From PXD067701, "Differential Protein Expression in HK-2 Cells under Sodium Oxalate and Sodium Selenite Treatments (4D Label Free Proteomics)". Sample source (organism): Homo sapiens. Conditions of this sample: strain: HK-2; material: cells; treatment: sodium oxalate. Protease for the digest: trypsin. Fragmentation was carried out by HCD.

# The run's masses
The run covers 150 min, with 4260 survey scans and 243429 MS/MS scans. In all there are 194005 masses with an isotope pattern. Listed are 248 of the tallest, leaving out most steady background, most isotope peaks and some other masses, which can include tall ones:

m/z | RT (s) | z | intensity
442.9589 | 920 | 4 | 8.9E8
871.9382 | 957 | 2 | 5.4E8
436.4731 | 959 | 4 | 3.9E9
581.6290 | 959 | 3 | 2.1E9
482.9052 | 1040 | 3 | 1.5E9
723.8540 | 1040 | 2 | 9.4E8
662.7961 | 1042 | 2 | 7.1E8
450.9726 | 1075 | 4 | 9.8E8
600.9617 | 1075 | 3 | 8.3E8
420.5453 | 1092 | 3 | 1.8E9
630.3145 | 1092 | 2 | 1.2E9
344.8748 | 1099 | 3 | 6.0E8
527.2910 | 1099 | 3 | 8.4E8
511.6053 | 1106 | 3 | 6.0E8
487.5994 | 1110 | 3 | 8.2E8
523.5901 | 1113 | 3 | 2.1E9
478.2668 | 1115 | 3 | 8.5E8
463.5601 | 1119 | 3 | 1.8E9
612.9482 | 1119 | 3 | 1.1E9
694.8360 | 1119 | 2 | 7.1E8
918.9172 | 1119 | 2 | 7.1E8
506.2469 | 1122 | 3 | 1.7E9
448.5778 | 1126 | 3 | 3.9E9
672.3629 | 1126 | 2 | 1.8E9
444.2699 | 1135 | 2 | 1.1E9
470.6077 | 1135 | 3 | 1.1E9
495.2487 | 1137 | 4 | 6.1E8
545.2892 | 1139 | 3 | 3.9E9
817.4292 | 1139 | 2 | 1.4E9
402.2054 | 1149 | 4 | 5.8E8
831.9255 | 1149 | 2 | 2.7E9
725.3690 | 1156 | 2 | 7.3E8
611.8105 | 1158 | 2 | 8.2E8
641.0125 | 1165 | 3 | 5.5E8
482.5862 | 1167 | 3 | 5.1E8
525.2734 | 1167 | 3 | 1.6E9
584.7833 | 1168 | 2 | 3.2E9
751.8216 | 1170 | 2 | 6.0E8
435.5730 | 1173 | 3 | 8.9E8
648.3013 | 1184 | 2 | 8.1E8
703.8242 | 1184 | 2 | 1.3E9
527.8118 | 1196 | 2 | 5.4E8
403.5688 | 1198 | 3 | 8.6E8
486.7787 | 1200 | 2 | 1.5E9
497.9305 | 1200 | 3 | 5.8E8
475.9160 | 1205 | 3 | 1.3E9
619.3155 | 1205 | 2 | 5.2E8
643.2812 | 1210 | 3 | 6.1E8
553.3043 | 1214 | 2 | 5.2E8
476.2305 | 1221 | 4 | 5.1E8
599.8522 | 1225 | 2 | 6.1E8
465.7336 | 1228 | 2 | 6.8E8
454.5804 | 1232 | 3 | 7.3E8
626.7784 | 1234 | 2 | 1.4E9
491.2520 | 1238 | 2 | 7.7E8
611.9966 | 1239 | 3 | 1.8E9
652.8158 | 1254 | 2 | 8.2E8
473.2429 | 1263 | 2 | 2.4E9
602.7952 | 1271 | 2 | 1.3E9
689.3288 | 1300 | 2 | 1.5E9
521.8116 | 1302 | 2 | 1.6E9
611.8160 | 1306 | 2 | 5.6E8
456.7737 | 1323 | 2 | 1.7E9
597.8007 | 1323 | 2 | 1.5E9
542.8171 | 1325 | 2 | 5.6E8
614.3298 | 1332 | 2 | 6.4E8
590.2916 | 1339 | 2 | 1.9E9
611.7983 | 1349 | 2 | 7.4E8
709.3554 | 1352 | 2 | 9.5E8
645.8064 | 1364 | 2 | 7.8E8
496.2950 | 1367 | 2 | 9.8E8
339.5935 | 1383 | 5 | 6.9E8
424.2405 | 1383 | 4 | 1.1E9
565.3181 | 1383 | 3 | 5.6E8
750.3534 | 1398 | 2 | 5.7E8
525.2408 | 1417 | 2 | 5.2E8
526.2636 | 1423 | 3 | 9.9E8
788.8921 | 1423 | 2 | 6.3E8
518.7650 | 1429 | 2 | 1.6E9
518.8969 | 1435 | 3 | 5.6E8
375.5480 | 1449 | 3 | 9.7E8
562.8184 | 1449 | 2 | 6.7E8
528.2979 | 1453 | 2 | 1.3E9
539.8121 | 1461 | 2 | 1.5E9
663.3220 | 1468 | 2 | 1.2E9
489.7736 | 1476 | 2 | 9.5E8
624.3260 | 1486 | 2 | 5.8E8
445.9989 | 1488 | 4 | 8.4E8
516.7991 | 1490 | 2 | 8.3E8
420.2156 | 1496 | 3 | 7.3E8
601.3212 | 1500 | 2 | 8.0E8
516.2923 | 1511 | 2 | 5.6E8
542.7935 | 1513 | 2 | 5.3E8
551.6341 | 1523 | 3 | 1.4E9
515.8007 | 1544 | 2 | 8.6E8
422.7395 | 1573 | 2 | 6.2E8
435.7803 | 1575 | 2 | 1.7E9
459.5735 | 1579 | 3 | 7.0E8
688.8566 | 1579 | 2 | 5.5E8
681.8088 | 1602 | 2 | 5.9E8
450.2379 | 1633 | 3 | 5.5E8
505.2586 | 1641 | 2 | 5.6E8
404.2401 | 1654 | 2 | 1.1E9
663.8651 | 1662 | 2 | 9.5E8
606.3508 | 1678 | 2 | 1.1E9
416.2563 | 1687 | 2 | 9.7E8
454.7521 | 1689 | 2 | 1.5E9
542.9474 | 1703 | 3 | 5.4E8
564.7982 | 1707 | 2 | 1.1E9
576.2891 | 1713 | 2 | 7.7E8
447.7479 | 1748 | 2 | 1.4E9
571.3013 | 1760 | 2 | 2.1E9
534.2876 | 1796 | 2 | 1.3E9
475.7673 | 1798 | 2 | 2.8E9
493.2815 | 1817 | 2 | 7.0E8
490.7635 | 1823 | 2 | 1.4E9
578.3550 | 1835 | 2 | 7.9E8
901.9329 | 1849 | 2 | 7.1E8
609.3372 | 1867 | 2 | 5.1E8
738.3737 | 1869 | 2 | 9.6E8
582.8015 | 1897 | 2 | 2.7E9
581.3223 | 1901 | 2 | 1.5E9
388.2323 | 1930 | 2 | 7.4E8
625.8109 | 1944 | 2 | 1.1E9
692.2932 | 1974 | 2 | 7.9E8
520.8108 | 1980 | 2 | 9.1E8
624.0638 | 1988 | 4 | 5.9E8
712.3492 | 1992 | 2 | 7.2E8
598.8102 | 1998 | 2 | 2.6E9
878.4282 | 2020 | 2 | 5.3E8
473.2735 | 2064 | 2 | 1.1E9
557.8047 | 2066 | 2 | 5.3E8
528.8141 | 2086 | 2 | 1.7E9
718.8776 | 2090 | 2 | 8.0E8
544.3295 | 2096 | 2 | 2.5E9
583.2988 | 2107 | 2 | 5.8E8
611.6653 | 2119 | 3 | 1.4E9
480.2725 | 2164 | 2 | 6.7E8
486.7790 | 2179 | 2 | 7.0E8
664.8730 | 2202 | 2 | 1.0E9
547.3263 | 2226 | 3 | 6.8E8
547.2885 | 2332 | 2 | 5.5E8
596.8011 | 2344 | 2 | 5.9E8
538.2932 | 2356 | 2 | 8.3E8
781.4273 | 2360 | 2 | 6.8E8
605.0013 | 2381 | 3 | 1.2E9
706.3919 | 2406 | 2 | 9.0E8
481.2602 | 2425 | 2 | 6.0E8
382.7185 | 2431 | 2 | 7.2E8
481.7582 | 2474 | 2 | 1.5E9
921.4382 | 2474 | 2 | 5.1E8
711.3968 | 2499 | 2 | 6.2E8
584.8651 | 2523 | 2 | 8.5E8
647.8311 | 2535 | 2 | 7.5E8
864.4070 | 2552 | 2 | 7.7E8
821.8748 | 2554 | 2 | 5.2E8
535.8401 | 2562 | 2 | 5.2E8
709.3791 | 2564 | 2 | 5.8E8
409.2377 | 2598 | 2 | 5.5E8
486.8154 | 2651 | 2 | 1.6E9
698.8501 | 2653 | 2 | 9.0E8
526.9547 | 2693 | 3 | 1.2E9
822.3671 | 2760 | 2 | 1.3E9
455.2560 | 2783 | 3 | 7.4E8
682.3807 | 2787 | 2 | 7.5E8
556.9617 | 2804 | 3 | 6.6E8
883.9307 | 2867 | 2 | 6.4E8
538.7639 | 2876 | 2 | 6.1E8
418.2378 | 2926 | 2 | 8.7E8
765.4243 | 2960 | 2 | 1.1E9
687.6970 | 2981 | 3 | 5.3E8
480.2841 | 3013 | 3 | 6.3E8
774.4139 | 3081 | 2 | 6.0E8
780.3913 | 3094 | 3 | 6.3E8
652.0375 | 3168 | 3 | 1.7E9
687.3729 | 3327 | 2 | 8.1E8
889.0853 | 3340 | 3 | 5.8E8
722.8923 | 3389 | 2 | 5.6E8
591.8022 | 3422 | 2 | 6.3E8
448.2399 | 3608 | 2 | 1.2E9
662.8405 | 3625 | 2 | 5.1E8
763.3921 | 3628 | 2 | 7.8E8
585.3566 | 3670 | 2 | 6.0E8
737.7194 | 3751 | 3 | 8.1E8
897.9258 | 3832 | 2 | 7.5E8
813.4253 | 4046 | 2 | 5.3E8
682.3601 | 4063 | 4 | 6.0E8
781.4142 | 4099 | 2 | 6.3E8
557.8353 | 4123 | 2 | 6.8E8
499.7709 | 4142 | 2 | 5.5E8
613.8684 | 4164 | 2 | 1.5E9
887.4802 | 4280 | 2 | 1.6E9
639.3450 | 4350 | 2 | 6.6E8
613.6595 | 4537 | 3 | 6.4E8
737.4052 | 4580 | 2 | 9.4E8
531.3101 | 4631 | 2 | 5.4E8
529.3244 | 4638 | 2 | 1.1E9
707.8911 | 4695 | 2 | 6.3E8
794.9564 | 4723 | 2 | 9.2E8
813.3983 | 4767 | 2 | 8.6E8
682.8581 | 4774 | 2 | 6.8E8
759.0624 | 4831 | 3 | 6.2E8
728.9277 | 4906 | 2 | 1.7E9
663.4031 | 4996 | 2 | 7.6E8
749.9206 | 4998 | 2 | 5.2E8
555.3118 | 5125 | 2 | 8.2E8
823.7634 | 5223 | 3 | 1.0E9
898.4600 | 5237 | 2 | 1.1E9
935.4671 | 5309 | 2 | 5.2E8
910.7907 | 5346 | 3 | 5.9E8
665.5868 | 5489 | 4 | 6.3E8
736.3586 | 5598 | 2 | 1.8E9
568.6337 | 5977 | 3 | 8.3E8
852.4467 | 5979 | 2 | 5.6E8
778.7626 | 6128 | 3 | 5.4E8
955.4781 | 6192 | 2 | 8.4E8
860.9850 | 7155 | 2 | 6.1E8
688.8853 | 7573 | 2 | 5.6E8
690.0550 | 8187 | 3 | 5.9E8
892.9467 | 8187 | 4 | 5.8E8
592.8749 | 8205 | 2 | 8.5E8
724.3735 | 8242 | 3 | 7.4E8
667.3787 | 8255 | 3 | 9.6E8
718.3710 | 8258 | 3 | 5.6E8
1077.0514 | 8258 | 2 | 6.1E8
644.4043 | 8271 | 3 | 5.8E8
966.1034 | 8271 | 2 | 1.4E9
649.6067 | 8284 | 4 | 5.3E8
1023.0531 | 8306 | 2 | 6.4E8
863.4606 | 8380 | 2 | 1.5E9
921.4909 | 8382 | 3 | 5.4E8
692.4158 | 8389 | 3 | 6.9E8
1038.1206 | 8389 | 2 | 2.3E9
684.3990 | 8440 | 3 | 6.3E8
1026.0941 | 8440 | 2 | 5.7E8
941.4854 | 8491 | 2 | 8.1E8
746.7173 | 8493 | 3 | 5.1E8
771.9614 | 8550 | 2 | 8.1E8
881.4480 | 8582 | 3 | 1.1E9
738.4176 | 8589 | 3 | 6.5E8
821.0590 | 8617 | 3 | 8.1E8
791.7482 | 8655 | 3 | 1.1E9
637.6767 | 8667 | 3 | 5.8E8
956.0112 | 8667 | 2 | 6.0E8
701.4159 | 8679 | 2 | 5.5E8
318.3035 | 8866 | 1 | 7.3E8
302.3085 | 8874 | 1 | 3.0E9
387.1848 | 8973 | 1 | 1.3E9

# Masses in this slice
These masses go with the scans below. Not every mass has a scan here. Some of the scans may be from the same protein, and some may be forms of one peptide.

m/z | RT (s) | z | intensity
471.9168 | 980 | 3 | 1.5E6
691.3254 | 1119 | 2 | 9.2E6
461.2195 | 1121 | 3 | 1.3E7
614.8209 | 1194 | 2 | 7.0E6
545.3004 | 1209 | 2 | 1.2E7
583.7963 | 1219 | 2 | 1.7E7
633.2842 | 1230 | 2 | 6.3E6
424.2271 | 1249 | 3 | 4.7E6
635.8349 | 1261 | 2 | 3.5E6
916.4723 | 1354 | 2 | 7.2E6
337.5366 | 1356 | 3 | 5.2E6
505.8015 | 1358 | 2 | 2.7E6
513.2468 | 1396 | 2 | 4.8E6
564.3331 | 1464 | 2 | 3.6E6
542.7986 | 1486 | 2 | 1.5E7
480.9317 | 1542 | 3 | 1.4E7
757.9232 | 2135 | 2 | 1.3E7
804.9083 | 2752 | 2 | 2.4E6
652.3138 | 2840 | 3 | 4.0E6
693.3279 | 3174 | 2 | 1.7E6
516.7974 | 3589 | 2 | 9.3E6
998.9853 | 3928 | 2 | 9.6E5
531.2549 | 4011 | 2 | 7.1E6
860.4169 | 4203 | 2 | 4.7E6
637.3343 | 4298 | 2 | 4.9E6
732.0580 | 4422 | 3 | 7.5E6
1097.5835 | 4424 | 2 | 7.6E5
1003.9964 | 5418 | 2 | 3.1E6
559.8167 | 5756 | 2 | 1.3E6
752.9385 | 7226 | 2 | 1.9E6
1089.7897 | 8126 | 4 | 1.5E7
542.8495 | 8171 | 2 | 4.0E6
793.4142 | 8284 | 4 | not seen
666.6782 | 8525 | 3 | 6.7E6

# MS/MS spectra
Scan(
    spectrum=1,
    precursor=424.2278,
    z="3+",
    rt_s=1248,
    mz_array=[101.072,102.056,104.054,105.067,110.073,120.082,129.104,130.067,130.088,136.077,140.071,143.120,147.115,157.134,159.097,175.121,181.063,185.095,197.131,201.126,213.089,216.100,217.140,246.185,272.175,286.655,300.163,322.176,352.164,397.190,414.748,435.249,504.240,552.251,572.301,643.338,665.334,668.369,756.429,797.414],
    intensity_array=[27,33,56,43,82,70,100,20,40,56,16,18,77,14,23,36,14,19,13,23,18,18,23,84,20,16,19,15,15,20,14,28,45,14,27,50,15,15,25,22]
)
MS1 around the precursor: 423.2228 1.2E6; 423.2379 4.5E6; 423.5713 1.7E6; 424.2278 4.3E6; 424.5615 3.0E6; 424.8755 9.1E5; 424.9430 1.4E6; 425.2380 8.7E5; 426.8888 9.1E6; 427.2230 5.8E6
Hits: {"SQDALIAHYPR": "99%"}
Annotation: 101.072 is imm(Q), 110.073 is imm(H), 136.077 is imm(Y), 175.121 is y1, 216.100 is b2, 272.175 is y2, 286.655 is y4^2, 322.176 is y5^2, 572.301 is y4, 643.338 is y5, 756.429 is y6

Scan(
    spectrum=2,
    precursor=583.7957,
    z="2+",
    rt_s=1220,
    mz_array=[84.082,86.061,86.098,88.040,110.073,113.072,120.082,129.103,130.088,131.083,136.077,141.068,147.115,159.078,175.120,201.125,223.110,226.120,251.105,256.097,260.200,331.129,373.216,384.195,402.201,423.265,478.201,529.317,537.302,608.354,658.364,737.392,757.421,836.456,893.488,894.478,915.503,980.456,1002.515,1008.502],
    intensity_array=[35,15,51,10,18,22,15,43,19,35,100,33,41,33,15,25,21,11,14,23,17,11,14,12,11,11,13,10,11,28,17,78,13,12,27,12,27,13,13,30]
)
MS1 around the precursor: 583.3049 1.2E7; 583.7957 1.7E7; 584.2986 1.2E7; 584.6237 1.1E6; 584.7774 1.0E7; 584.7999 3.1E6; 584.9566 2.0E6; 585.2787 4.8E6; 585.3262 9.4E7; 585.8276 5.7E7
Hits: {"GTDGVEANYIK": "99%"}
Annotation: 84.082 is imm(K-NH3), 86.098 is imm(L/I), 88.040 is imm(D), 129.103 is y1-H2O, 130.088 is y1-NH3, 131.083 is a2, 136.077 is imm(Y), 141.068 is b2-H2O, 147.115 is y1, 159.078 is b2, 256.097 is b3-H2O, 260.200 is y2, 331.129 is b4, 423.265 is y3, 478.201 is internal-EANY, 737.392 is y6, 836.456 is y7, 893.488 is y8, 1008.502 is y9

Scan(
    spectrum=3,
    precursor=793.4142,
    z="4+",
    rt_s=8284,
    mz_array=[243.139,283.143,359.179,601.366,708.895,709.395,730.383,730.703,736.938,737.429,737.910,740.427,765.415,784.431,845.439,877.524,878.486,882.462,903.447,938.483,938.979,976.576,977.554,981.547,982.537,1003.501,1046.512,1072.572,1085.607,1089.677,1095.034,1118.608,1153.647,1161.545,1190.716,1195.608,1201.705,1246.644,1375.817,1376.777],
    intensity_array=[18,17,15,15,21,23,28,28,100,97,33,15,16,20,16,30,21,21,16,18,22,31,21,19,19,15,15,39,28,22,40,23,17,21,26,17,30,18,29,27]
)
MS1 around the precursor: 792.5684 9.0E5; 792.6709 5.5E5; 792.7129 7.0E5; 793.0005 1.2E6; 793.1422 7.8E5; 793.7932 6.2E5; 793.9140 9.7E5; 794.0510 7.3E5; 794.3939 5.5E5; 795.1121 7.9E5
Hits: {"EILVDLGLEPSEADC[Carbamidomethyl]IAVQHVC[Carbamidomethyl]TIVSFR": "90%"}
Annotation: 243.139 is b2, 740.427 is b7, 765.415 is y13^2, 845.439 is y14^2, 882.462 is y7, 938.483 is y16^2, 938.979 is y16^2 isotope, 982.537 is b9, 1046.512 is y18^2, 1095.034 is y19^2, 1246.644 is y10

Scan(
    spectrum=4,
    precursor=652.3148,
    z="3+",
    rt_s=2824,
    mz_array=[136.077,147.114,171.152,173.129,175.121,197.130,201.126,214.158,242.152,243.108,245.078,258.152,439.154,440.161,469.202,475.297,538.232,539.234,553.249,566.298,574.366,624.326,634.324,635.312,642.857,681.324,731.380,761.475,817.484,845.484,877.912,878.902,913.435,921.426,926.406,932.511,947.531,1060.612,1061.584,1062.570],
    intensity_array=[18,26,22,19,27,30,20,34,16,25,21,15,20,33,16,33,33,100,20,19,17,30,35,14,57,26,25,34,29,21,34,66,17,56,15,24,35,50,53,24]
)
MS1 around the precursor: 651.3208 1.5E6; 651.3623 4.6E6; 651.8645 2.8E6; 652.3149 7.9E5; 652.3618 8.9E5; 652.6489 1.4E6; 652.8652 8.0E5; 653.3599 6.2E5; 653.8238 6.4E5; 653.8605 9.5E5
Hits: {"ISTMRPDIDNMDEYVR": "90%"}
Annotation: 136.077 is imm(Y), 173.129 is a2, 175.121 is y1, 201.126 is b2, 566.298 is y4, 681.324 is y5, 877.912 is y14^2, 921.426 is y15^2, 926.406 is y7

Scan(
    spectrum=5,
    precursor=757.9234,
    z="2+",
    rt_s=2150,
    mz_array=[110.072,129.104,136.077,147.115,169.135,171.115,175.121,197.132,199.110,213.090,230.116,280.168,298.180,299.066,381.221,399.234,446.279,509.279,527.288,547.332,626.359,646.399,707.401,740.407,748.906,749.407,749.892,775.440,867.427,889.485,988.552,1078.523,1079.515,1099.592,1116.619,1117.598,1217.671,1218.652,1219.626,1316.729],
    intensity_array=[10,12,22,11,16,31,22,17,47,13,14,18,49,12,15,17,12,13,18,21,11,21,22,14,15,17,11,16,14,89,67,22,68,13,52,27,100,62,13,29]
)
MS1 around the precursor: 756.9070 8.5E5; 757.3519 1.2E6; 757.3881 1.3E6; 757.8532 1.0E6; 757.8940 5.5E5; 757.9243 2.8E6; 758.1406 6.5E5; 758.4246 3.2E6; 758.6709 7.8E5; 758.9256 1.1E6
Hits: {"TPVTQVNEVTGTLR": "99%"}
Annotation: 169.135 is internal-PV-CO, 171.115 is a2, 175.121 is y1, 197.132 is internal-PV, 199.110 is b2, 230.116 is internal-TQ, 280.168 is b3-H2O, 298.180 is b3, 381.221 is b4-H2O, 399.234 is b4, 446.279 is y4, 509.279 is b5-H2O, 527.288 is b5, 547.332 is y5, 626.359 is b6, 646.399 is y6, 707.401 is y13^2, 740.407 is b7, 748.906 is precursor-H2O^2, 749.407 is precursor-NH3^2, 775.440 is y7, 889.485 is y8, 988.552 is y9, 1099.592 is y10-NH3, 1116.619 is y10, 1217.671 is y11, 1316.729 is y12

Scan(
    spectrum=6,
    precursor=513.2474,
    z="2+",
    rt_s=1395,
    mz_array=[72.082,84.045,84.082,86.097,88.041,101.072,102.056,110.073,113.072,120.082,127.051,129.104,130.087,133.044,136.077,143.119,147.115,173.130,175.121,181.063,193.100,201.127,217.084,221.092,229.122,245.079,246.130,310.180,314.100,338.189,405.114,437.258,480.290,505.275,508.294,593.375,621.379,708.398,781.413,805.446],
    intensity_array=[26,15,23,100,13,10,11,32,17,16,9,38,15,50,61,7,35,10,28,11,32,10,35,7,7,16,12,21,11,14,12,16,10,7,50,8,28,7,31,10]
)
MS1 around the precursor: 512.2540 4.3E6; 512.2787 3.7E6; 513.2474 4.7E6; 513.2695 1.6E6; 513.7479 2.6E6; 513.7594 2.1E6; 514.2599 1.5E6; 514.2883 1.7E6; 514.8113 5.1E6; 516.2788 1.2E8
Hits: {"DEC[Carbamidomethyl]LAVYR": "99%"}
Annotation: 72.082 is imm(V), 84.045 is imm(E-H2O), 86.097 is imm(L/I), 88.041 is a1, 102.056 is imm(E), 133.044 is imm(C(cam)), 136.077 is imm(Y), 175.121 is y1, 217.084 is a2, 245.079 is b2, 338.189 is y2, 405.114 is b3, 437.258 is y3, 508.294 is y4, 621.379 is y5, 781.413 is y6

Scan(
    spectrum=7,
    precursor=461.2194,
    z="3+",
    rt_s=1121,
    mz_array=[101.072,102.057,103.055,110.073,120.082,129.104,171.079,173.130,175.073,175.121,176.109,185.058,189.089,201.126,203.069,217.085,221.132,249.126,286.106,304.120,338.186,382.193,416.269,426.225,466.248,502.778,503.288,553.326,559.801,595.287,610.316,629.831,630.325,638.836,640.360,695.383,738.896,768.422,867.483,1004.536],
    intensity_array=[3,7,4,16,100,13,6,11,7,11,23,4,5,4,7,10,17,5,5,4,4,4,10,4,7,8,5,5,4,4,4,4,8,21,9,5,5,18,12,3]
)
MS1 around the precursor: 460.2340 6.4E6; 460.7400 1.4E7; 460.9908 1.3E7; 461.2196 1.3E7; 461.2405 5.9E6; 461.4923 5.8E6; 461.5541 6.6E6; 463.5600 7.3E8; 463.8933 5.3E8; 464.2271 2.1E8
Hits: {"DDLKDEAEQYR": "65%"}
Annotation: 101.072 is imm(Q), 175.121 is y1, 203.069 is a2, 338.186 is y2, 466.248 is y3, 595.287 is y4

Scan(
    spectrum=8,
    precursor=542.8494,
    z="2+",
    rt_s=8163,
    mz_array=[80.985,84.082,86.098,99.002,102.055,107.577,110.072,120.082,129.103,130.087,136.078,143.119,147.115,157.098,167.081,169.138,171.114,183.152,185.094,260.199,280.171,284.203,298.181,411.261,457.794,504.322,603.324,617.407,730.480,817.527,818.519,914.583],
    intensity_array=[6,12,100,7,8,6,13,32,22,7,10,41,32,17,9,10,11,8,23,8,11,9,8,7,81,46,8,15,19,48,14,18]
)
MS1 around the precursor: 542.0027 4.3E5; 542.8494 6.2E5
Hits: {"GIPSLLPFLK": "99%"}
Annotation: 84.082 is imm(K-NH3), 86.098 is imm(L/I), 120.082 is imm(F), 129.103 is y1-H2O, 130.087 is y1-NH3, 143.119 is a2, 147.115 is y1, 157.098 is internal-PS-CO, 167.081 is internal-PS-H2O, 171.114 is b2, 185.094 is internal-PS, 260.199 is y2, 298.181 is internal-IPS, 411.261 is internal-IPSL, 457.794 is y8^2, 504.322 is y4, 617.407 is y5, 817.527 is y7, 914.583 is y8

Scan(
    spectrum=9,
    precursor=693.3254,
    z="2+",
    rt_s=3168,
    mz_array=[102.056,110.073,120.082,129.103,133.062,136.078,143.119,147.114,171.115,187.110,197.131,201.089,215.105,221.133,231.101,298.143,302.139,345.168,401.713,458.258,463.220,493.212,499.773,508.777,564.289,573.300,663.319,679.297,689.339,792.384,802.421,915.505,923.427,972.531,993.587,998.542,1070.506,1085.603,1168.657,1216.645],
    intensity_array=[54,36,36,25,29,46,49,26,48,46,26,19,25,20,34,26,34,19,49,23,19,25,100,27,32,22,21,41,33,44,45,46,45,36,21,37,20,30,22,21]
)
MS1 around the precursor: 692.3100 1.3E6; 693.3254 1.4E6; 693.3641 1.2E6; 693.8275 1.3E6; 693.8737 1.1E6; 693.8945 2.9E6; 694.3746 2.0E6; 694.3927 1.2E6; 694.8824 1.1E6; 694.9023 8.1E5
Hits: {"DVTFMLSEDGSGK": "99%"}
Annotation: 102.056 is imm(E), 120.082 is imm(F), 129.103 is y1-H2O, 147.114 is y1, 187.110 is a2, 215.105 is b2, 298.143 is b3-H2O, 463.220 is b4, 679.297 is y7, 689.339 is b6-H2O, 792.384 is y8, 923.427 is b8

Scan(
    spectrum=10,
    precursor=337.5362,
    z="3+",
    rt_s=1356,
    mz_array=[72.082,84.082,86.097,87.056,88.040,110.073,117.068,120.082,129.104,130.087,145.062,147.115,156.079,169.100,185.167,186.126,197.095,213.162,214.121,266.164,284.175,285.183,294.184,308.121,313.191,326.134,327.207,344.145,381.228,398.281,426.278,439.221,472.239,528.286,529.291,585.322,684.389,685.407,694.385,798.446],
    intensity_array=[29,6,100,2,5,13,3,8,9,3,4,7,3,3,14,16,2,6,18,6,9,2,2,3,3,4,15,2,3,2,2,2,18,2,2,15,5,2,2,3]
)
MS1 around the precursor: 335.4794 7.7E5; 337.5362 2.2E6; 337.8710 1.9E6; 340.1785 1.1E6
Hits: {"IVNVIGMHK": "99%"}
Annotation: 72.082 is imm(V), 84.082 is imm(K-NH3), 86.097 is imm(L/I), 87.056 is imm(N), 110.073 is imm(H), 129.104 is y1-H2O, 130.087 is y1-NH3, 147.115 is y1, 185.167 is a2, 186.126 is internal-VN-CO, 213.162 is b2, 214.121 is internal-VN, 266.164 is y2-H2O, 284.175 is y2, 313.191 is internal-VNV, 326.134 is internal-GMH, 327.207 is b3, 398.281 is a4, 426.278 is b4, 472.239 is y4, 585.322 is y5, 684.389 is y6, 798.446 is y7

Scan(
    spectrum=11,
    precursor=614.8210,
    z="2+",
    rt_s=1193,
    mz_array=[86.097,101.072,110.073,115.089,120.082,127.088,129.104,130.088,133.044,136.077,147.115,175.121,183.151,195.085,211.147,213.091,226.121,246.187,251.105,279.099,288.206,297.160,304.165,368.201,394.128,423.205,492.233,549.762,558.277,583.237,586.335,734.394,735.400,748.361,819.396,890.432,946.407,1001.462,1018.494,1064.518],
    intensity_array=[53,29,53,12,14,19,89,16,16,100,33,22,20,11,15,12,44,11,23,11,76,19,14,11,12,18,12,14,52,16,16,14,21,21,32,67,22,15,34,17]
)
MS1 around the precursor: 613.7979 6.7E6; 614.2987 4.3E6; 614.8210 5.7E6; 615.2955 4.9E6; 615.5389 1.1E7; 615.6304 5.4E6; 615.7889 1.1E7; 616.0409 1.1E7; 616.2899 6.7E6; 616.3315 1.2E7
Hits: {"LPQAATEDDIR": "99%"}
Annotation: 86.097 is imm(L/I), 101.072 is imm(Q), 175.121 is y1, 183.151 is a2, 211.147 is b2, 288.206 is y2, 297.160 is internal-PQA, 368.201 is internal-PQAA, 549.762 is y10-NH3^2, 558.277 is y10^2, 748.361 is y6, 819.396 is y7, 890.432 is y8, 1001.462 is y9-NH3, 1018.494 is y9

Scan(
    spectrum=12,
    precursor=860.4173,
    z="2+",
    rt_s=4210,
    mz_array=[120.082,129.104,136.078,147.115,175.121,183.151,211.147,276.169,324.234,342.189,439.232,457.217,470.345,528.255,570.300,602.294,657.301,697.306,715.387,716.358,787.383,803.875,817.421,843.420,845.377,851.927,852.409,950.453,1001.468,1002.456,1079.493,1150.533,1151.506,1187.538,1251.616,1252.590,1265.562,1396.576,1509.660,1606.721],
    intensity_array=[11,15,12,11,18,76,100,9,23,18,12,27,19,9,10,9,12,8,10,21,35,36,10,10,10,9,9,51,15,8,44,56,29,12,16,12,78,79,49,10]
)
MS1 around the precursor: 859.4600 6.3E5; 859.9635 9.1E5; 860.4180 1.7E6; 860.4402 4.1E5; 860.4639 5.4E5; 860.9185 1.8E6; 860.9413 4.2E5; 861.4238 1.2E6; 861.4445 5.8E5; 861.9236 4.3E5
Hits: {"IPLMDAEYANYYTR": "99%"}
Annotation: 136.078 is imm(Y), 175.121 is y1, 183.151 is a2, 211.147 is b2, 276.169 is y2, 324.234 is b3, 342.189 is internal-PLM, 439.232 is y3, 457.217 is internal-PLMD, 528.255 is internal-PLMDA, 570.300 is b5, 602.294 is y4, 657.301 is internal-PLMDAE, 716.358 is y5, 787.383 is y6, 803.875 is y13^2, 950.453 is y7, 1079.493 is y8, 1150.533 is y9, 1265.562 is y10, 1396.576 is y11, 1509.660 is y12, 1606.721 is y13

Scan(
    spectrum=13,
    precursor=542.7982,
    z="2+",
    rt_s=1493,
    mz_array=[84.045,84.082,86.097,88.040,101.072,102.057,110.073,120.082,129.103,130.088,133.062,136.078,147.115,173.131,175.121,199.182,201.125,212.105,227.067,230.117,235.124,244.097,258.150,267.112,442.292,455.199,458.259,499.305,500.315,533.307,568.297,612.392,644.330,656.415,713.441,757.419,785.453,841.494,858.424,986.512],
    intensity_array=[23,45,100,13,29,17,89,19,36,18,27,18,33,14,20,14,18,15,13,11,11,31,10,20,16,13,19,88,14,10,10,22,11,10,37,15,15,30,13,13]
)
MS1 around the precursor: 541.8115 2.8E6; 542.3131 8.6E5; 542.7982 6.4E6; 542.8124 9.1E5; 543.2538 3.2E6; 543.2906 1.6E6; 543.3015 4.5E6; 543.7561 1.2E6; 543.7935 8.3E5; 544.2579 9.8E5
Hits: {"DQQTLPLGGR": "99%"}
Annotation: 84.045 is imm(Q-NH3), 86.097 is imm(L/I), 88.040 is a1, 101.072 is imm(Q), 175.121 is y1, 227.067 is b2-NH3, 244.097 is b2, 455.199 is b4-H2O, 499.305 is y5, 612.392 is y6, 713.441 is y7, 841.494 is y8

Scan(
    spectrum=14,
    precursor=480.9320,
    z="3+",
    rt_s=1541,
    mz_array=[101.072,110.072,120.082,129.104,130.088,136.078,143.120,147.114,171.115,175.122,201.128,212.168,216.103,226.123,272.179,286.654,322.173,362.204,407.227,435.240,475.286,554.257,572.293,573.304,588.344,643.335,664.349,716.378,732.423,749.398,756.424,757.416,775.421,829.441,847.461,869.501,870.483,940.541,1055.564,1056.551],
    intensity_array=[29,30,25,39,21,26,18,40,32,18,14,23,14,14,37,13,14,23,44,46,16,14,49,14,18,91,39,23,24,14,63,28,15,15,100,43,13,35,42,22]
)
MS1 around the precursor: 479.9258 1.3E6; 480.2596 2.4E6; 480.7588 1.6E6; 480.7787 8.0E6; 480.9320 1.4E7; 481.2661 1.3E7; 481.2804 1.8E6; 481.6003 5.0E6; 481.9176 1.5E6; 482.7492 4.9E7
Compared with scan 1, this peptide measures about 170.11 Da heavier. The peaks in common include that scan's y1, y2, y4, y4^2, y5, y5^2 and y6.
Hits: {"IGSQDALIAHYPR": "99%"}
Annotation: 101.072 is imm(Q), 110.072 is imm(H), 136.078 is imm(Y), 143.120 is a2, 171.115 is b2, 175.122 is y1, 272.179 is y2, 286.654 is y4^2, 322.173 is y5^2, 435.240 is y3, 554.257 is b6-H2O, 572.293 is y4, 643.335 is y5, 664.349 is y12^2, 756.424 is y6, 869.501 is y7, 940.541 is y8, 1055.564 is y9

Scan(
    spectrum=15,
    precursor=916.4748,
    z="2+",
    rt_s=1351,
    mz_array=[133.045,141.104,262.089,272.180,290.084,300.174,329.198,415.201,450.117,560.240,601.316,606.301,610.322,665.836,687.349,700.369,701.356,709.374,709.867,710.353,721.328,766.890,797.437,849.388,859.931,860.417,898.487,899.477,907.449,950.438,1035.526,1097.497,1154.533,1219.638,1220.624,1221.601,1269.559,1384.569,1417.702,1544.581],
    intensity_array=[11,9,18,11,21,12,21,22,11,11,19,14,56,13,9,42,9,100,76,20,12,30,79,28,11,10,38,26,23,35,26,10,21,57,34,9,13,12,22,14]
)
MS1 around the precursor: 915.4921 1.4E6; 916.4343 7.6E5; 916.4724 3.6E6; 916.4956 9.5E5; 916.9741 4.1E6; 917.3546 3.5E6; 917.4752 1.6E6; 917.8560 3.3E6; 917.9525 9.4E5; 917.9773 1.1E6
Hits: {"IWDPTPSHTPAGAATPGR": "99%"}
Annotation: 272.180 is a2, 300.174 is b2, 329.198 is y3, 415.201 is b3, 601.316 is y13-H2O^2, 610.322 is y13^2, 700.369 is y15-H2O^2, 709.374 is y15^2, 710.353 is b6, 766.890 is y16^2, 797.437 is y9, 859.931 is y17^2, 898.487 is y10, 907.449 is precursor-H2O^2, 1035.526 is y11, 1219.638 is y13

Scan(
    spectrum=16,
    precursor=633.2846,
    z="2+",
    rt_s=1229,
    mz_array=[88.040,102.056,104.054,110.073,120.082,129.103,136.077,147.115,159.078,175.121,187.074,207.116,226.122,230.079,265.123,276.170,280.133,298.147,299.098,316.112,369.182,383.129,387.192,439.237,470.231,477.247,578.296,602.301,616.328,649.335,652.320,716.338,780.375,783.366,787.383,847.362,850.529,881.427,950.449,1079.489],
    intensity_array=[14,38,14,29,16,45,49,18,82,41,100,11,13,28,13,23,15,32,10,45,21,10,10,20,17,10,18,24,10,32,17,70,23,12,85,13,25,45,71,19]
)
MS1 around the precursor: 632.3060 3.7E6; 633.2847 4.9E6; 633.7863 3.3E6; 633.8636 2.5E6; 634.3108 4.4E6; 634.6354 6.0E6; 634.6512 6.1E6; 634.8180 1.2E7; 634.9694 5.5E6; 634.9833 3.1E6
Compared with scan 12, the neutral mass is about 454.27 Da lighter. Recurring here: scan 12's y1, y2, y3, y4, y6, y7 and y8.
Hits: {"DAEYANYYTR": "99%"}
Annotation: 88.040 is a1, 102.056 is imm(E), 136.077 is imm(Y), 159.078 is a2, 175.121 is y1, 187.074 is b2, 265.123 is internal-YT, 276.170 is y2, 439.237 is y3, 602.301 is y4, 787.383 is y6, 950.449 is y7, 1079.489 is y8

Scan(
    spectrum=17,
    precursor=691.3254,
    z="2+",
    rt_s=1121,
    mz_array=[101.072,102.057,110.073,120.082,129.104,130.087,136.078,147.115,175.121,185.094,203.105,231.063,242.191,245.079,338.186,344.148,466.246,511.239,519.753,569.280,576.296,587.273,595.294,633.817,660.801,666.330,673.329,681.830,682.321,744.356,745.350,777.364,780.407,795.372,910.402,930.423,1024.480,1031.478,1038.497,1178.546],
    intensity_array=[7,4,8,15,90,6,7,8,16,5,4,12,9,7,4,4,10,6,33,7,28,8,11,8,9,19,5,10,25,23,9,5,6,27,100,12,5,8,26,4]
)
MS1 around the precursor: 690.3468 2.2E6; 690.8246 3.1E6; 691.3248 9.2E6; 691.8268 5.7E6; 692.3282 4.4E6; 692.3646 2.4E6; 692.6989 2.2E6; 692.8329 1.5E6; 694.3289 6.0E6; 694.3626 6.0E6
Hits: {"DDLKDEAEQYR": "99%"}
Annotation: 101.072 is imm(Q), 102.057 is imm(E), 136.078 is imm(Y), 175.121 is y1, 231.063 is b2, 242.191 is internal-LK, 245.079 is internal-DE, 338.186 is y2, 344.148 is b3, 466.246 is y3, 511.239 is y8-NH3^2, 519.753 is y8^2, 576.296 is y9^2, 587.273 is b5, 595.294 is y4, 633.817 is y10^2, 666.330 is y5, 682.321 is precursor-H2O^2, 777.364 is y6-H2O, 795.372 is y6, 910.402 is y7, 1038.497 is y8

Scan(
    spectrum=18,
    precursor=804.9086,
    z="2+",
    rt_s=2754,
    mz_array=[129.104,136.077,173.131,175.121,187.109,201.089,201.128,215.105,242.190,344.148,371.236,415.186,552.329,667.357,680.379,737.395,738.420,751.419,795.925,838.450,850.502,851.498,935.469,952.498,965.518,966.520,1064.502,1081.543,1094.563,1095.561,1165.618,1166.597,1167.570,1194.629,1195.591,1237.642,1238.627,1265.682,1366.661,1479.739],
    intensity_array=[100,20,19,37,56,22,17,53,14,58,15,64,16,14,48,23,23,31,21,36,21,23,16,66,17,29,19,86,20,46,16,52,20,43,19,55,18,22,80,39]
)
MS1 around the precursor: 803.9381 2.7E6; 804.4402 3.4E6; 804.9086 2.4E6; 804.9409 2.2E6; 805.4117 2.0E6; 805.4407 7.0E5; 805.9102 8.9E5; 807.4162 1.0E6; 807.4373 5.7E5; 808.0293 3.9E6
Hits: {"DVEALENSAGATYIR": "99%"}
Annotation: 136.077 is imm(Y), 175.121 is y1, 187.109 is a2, 201.089 is internal-EA, 215.105 is b2, 344.148 is b3, 415.186 is b4, 680.379 is y6, 751.419 is y7, 838.450 is y8, 935.469 is y9-NH3, 952.498 is y9, 1064.502 is y10-NH3, 1081.543 is y10, 1194.629 is y11

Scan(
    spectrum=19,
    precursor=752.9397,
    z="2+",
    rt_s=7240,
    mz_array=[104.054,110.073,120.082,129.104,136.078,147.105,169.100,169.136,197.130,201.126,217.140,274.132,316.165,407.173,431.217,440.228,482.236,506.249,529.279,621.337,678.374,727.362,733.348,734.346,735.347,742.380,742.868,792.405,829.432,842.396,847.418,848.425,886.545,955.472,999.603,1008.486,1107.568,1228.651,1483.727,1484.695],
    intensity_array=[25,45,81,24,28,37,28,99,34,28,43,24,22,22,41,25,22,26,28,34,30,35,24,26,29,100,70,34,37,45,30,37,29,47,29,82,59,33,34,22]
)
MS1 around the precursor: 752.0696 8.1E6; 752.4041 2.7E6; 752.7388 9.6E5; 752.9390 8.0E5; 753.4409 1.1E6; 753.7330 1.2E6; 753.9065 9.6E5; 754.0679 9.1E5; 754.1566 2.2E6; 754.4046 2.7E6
Hits: {"GPHDVLATLLNNLK": "60%"}
Annotation: 110.073 is imm(H), 129.104 is y1-H2O, 274.132 is b3-H2O, 407.173 is b4, 886.545 is y8, 999.603 is y9, 1228.651 is b12-NH3

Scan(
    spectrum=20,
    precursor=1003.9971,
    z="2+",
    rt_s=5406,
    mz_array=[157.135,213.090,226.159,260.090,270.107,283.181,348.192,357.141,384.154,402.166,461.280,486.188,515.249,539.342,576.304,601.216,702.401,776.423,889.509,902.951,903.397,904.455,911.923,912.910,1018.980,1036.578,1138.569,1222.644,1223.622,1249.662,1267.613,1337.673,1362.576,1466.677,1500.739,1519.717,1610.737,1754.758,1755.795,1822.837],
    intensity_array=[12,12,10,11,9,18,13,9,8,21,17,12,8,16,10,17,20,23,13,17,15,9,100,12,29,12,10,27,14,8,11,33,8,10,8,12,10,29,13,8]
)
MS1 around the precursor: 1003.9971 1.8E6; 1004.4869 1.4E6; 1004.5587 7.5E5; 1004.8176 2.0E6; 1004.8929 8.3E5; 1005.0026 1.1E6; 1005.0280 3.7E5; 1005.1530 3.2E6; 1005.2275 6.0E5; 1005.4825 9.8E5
Hits: {"AIPDGSEN[Deamidated]GEFLSLDLGGSK": "98%"}
Annotation: 157.135 is a2, 213.090 is internal-PD, 260.090 is internal-DGS, 348.192 is y4, 357.141 is internal-PDGS, 461.280 is y5, 486.188 is internal-PDGSE, 576.304 is y6, 601.216 is internal-PDGSEN[Deamidated], 776.423 is y8, 889.509 is y9, 911.923 is y18^2, 1036.578 is y10, 1222.644 is y12, 1337.673 is y13, 1822.837 is y18

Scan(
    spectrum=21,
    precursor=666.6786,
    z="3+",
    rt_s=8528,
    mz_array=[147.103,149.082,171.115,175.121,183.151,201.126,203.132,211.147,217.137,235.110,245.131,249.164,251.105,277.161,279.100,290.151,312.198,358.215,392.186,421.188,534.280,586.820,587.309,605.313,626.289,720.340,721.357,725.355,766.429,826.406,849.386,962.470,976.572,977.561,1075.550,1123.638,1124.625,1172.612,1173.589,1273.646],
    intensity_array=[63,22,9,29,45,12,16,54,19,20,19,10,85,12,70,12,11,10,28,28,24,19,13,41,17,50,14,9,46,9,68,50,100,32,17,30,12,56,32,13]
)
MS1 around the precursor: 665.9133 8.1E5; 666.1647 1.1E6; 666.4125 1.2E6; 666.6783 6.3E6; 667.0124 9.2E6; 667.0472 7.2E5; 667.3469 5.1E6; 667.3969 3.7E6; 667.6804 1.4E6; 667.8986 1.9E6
Hits: {"DYIYAVTPLLEDALMDR": "99%"}
Annotation: 171.115 is internal-AV, 175.121 is y1, 183.151 is internal-PL-CO, 201.126 is internal-VT, 211.147 is internal-PL, 235.110 is internal-YA, 251.105 is a2, 279.100 is b2, 290.151 is y2, 392.186 is b3, 421.188 is y3, 534.280 is y4, 587.309 is y5-H2O, 605.313 is y5, 626.289 is b5, 720.340 is y6, 725.355 is b6, 826.406 is b7, 849.386 is y7, 962.470 is y8, 1075.550 is y9, 1172.612 is y10, 1273.646 is y11

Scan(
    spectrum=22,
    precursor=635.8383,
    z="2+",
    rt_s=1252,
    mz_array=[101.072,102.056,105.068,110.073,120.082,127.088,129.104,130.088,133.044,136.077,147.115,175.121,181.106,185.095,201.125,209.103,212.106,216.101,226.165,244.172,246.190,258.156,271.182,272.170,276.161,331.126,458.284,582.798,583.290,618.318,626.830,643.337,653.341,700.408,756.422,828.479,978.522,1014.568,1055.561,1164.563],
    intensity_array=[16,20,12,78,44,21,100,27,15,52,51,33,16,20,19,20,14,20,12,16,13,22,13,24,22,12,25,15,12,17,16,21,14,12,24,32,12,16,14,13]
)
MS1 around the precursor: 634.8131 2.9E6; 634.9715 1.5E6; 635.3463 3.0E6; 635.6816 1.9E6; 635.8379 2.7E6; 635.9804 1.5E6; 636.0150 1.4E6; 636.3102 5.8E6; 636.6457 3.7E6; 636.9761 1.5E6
The same neutral mass as scan 1, at another charge and at about the same time. Shared peaks include that scan's b2, y1, y2, y5 and y6.
Hits: {"SQDALIAHYPR": "99%"}
Annotation: 101.072 is imm(Q), 110.073 is imm(H), 136.077 is imm(Y), 175.121 is y1, 216.101 is b2, 272.170 is y2, 331.126 is b3, 626.830 is precursor-H2O^2, 643.337 is y5, 756.422 is y6, 1055.561 is y9

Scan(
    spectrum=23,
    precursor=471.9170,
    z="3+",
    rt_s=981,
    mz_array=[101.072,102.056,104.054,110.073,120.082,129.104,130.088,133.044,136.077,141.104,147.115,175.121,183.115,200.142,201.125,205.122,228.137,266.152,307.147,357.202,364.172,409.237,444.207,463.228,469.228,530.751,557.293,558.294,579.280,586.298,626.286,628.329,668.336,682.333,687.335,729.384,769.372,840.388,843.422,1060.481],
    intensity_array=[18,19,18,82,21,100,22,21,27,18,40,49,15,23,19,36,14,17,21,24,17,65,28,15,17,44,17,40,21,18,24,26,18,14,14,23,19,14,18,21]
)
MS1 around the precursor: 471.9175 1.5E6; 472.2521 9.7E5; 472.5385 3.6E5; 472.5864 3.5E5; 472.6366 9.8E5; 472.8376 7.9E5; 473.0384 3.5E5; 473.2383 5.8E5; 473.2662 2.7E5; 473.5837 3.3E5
Hits: {"INKDDVTALHC[Carbamidomethyl]K": "99%"}
Annotation: 110.073 is imm(H), 129.104 is y1-H2O, 130.088 is y1-NH3, 133.044 is imm(C(cam)), 147.115 is y1, 200.142 is a2, 228.137 is b2, 307.147 is y2, 444.207 is y3, 557.293 is y4, 628.329 is y5, 668.336 is b6-NH3, 729.384 is y6

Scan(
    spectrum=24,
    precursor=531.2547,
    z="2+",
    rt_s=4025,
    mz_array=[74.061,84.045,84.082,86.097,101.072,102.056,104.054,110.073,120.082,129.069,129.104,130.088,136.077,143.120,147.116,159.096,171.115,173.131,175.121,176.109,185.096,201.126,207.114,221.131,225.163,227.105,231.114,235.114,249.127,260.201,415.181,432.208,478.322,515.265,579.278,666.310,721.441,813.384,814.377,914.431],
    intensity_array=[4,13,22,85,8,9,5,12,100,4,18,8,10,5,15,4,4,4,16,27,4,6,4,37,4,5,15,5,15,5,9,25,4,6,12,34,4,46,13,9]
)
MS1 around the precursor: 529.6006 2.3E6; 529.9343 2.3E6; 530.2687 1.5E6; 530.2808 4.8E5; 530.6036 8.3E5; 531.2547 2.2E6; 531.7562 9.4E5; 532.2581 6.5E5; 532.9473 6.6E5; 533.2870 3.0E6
Hits: {"FTFSFPC[Carbamidomethyl]R": "99%"}
Annotation: 74.061 is imm(T), 120.082 is imm(F), 175.121 is y1, 221.131 is a2, 231.114 is b2-H2O, 249.127 is b2, 415.181 is y3-NH3, 432.208 is y3, 579.278 is y4, 666.310 is y5, 813.384 is y6, 914.431 is y7

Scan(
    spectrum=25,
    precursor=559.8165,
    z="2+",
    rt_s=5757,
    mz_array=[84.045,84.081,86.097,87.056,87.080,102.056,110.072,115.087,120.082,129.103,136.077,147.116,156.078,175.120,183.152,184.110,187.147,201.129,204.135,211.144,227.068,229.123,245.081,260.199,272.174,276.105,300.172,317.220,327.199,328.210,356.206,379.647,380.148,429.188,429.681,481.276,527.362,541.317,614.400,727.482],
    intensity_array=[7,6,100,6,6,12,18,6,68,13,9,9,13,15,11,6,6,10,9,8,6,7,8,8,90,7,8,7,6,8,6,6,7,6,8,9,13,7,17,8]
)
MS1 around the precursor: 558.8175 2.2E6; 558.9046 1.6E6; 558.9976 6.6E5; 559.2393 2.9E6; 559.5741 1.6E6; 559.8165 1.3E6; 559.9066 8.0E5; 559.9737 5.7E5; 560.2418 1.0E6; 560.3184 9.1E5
Hits: {"EDFLSPLLGK": "90%"}
Annotation: 84.045 is imm(E-H2O), 84.081 is imm(K-NH3), 86.097 is imm(L/I), 102.056 is a1, 120.082 is imm(F), 129.103 is y1-H2O, 147.116 is y1, 204.135 is y2, 227.068 is b2-H2O, 245.081 is b2, 317.220 is y3, 527.362 is y5, 614.400 is y6, 727.482 is y7

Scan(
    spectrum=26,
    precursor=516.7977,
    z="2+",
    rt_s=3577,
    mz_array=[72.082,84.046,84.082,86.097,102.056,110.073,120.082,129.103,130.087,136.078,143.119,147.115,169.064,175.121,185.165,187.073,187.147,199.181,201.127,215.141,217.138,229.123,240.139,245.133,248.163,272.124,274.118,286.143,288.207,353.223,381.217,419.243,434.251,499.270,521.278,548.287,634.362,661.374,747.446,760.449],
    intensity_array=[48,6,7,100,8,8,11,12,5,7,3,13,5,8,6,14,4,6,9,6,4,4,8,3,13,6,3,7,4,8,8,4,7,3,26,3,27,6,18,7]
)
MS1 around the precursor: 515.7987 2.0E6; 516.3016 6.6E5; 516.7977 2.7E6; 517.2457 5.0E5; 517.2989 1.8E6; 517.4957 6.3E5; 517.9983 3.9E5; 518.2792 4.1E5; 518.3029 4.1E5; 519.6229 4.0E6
Hits: {"EGVLLSWTK": "99%"}
Annotation: 72.082 is imm(V), 84.046 is imm(E-H2O), 84.082 is imm(K-NH3), 86.097 is imm(L/I), 102.056 is a1, 129.103 is y1-H2O, 130.087 is y1-NH3, 147.115 is y1, 169.064 is b2-H2O, 187.073 is b2, 201.127 is internal-LS, 248.163 is y2, 286.143 is b3, 381.217 is b4-H2O, 521.278 is y4, 634.362 is y5, 747.446 is y6

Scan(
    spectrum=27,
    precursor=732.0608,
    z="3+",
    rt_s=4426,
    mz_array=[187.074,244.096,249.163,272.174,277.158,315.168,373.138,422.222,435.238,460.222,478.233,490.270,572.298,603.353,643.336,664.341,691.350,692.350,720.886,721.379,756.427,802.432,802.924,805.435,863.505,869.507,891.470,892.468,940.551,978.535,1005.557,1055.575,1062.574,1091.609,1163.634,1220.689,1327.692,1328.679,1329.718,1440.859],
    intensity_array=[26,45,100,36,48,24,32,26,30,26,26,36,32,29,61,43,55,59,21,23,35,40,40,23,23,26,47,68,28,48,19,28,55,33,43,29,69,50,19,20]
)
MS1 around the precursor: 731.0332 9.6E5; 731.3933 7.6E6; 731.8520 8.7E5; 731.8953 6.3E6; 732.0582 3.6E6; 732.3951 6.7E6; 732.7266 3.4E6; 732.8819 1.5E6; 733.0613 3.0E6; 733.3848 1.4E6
Against scan 14, the neutral mass is about 753.39 Da heavier. Recurring here: scan 14's y3, y4, y5, y6, y7, y8, y9 and y12^2.
Hits: {"IYNSIYIGSQDALIAHYPR": "99%"}
Annotation: 187.074 is internal-DA, 244.096 is internal-QD, 249.163 is a2, 272.174 is y2, 277.158 is b2, 315.168 is internal-NSI, 435.238 is y3, 460.222 is b4-H2O, 478.233 is b4, 572.298 is y4, 643.336 is y5, 664.341 is y12^2, 720.886 is y13^2, 756.427 is y6, 802.432 is y14^2, 869.507 is y7, 940.551 is y8, 1055.575 is y9, 1327.692 is y12

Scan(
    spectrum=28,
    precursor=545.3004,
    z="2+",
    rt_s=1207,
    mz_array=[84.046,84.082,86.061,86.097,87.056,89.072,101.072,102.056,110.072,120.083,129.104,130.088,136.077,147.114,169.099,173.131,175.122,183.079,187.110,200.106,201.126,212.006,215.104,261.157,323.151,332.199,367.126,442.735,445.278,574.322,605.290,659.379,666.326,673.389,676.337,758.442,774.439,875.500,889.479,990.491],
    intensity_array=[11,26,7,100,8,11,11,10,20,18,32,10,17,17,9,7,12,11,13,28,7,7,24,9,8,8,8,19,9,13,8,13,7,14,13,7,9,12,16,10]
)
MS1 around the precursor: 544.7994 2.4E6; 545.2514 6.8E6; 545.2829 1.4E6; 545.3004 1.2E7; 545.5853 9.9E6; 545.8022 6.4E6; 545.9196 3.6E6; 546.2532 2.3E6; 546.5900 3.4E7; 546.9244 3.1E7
Hits: {"VDTTVELANK": "99%"}
Annotation: 84.046 is imm(E-H2O), 84.082 is imm(K-NH3), 86.097 is imm(L/I), 87.056 is imm(N), 102.056 is imm(E), 129.104 is y1-H2O, 130.088 is y1-NH3, 147.114 is y1, 173.131 is internal-TV-CO, 187.110 is a2, 201.126 is internal-TV, 215.104 is b2, 261.157 is y2, 332.199 is y3, 445.278 is y4, 574.322 is y5, 673.389 is y6, 774.439 is y7, 875.500 is y8

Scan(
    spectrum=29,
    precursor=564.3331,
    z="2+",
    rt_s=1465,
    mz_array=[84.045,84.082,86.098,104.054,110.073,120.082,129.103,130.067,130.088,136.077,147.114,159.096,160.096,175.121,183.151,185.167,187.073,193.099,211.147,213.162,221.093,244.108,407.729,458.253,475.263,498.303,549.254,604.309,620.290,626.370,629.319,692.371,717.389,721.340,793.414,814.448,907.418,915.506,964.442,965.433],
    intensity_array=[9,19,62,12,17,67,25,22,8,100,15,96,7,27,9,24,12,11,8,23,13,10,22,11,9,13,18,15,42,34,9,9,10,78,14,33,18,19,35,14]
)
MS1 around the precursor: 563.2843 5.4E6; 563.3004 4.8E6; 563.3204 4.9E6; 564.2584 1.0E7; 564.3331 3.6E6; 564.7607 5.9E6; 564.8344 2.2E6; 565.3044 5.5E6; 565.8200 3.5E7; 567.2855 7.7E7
Hits: {"IVTPIEAQTR": "99%"}
Annotation: 84.045 is imm(E-H2O), 86.098 is imm(L/I), 175.121 is y1, 185.167 is a2, 213.162 is b2, 407.729 is y7^2, 458.253 is y8^2, 475.263 is y4, 604.309 is y5, 717.389 is y6, 814.448 is y7, 915.506 is y8

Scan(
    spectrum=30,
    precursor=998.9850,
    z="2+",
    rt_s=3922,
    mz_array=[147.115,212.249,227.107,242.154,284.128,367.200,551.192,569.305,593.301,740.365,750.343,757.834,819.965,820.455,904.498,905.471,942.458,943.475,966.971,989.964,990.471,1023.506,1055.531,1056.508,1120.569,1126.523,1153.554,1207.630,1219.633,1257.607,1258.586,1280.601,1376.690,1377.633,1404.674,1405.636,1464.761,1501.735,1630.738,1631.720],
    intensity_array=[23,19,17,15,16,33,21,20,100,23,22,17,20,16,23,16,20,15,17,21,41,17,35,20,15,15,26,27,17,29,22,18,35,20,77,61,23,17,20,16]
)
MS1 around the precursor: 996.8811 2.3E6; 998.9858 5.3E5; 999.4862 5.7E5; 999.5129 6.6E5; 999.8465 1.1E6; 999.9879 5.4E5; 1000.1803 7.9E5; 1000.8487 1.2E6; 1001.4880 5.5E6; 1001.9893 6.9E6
Hits: {"RPLSDEELDAMFPEGYK": "90%"}
Annotation: 147.115 is y1, 284.128 is internal-PEG, 367.200 is y3, 569.305 is b5, 593.301 is y5, 740.365 is y6, 942.458 is y8, 989.964 is precursor-H2O^2, 990.471 is precursor-NH3^2, 1126.523 is b10, 1153.554 is y10-NH3, 1257.607 is b11, 1404.674 is b12, 1501.735 is b13, 1630.738 is b14

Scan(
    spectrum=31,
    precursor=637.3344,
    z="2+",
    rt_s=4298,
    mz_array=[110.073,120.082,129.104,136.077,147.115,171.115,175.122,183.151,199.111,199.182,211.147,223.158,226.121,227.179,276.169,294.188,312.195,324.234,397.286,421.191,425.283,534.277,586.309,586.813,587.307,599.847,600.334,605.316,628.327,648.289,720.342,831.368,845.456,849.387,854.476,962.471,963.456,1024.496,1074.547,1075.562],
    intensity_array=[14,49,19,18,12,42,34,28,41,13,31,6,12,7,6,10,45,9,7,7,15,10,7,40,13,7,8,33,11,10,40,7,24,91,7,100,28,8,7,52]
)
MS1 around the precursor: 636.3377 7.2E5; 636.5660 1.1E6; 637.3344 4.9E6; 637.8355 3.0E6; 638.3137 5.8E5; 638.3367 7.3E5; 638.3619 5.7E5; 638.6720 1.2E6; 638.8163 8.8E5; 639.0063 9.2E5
Against scan 21, this peptide measures about 724.36 Da lighter. Recurring here: scan 21's y1, y3, y4, y5, y6, y7, y8 and y9.
Hits: {"TPLLEDALMDR": "99%"}
Annotation: 171.115 is a2, 175.122 is y1, 183.151 is internal-PL-CO, 199.111 is b2, 199.182 is internal-LL-CO, 211.147 is internal-PL, 227.179 is internal-LL, 294.188 is b3-H2O, 312.195 is b3, 324.234 is internal-PLL, 397.286 is a4, 421.191 is y3, 425.283 is b4, 534.277 is y4, 586.813 is y10^2, 587.307 is y5-H2O, 605.316 is y5, 628.327 is precursor-H2O^2, 720.342 is y6, 831.368 is y7-H2O, 849.387 is y7, 962.471 is y8, 1075.562 is y9

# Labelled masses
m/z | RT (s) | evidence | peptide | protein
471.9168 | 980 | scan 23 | INKDDVTALHC[Carbamidomethyl]K | SRP72
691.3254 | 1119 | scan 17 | DDLKDEAEQYR | SF3B1
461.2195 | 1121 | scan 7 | DDLKDEAEQYR (uncertain) | SF3B1, if the peptide is right
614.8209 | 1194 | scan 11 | LPQAATEDDIR | RBM10
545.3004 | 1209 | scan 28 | VDTTVELANK | SF3B1
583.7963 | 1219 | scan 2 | GTDGVEANYIK | SF3B1
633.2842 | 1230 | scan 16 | DAEYANYYTR | SF3B1
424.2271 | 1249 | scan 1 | SQDALIAHYPR | SF3B1
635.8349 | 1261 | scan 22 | SQDALIAHYPR | SF3B1
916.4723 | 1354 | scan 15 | IWDPTPSHTPAGAATPGR | SF3B1
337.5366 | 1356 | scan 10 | IVNVIGMHK | SF3B1
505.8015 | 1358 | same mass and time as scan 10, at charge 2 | IVNVIGMHK | SF3B1
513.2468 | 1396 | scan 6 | DEC[Carbamidomethyl]LAVYR | SRP72
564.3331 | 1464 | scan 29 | IVTPIEAQTR | RBM10
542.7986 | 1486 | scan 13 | DQQTLPLGGR | RBM10
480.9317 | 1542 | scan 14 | IGSQDALIAHYPR | SF3B1
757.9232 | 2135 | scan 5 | TPVTQVNEVTGTLR | MRPL49
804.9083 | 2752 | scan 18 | DVEALENSAGATYIR | SRP72
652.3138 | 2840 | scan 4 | ISTMRPDIDNMDEYVR | SF3B1
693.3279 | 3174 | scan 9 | DVTFMLSEDGSGK | HKDC1
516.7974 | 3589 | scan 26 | EGVLLSWTK | HKDC1
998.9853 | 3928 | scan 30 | RPLSDEELDAMFPEGYK | SF3B1
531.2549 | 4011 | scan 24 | FTFSFPC[Carbamidomethyl]R | HKDC1 (or a close relative)
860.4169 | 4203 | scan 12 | IPLMDAEYANYYTR | SF3B1
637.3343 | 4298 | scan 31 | TPLLEDALMDR | SF3B1
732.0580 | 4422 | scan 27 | IYNSIYIGSQDALIAHYPR | SF3B1
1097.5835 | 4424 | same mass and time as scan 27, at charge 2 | IYNSIYIGSQDALIAHYPR | SF3B1
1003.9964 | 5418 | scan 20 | AIPDGSEN[Deamidated]GEFLSLDLGGSK | HKDC1
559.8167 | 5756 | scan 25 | EDFLSPLLGK | MRPL49
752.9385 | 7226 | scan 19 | GPHDVLATLLNNLK (uncertain) | SF3B1, if the peptide is right
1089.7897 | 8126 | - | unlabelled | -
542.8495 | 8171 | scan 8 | GIPSLLPFLK | SF3B1
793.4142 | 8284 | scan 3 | EILVDLGLEPSEADC[Carbamidomethyl]IAVQHVC[Carbamidomethyl]TIVSFR | HKDC1
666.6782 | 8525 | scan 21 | DYIYAVTPLLEDALMDR | SF3B1

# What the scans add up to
- Scans 1, 2, 4, 8, 10, 12, 14, 15, 16, 17, 21, 22, 27, 28, 30 and 31: 15 peptides of Splicing factor 3B subunit 1 (SF3B1, O75533). These scans cover residues 253-270, 397-413, 610-625, 640-649, 754-767, 797-807, 834-843, 855-865, 1000-1008, 1164-1180 and 1268-1286 of its 1304 residues. Scans 7 and 19 may belong here too.
- Scans 3, 9, 20, 24 and 26: 5 peptides of Hexokinase HKDC1 (HKDC1, Q2TB90). These scans cover residues 70-89, 165-173, 354-381, 599-606 and 886-898 of its 917 residues. 1 of the peptides could also come from a close relative.
- Scans 5 and 25: 2 peptides of Large ribosomal subunit protein mL49 (MRPL49, Q13405). These scans cover residues 125-148 of its 166 residues.
- Scans 6, 18 and 23: 3 peptides of Signal recognition particle subunit SRP72 (SRP72, O76094). These scans cover residues 40-51, 126-133 and 517-531 of its 671 residues.
- Scans 11, 13 and 29: 3 peptides of RNA-binding protein 10 (RBM10, P98175). These scans cover residues 136-146, 254-263 and 884-893 of its 930 residues.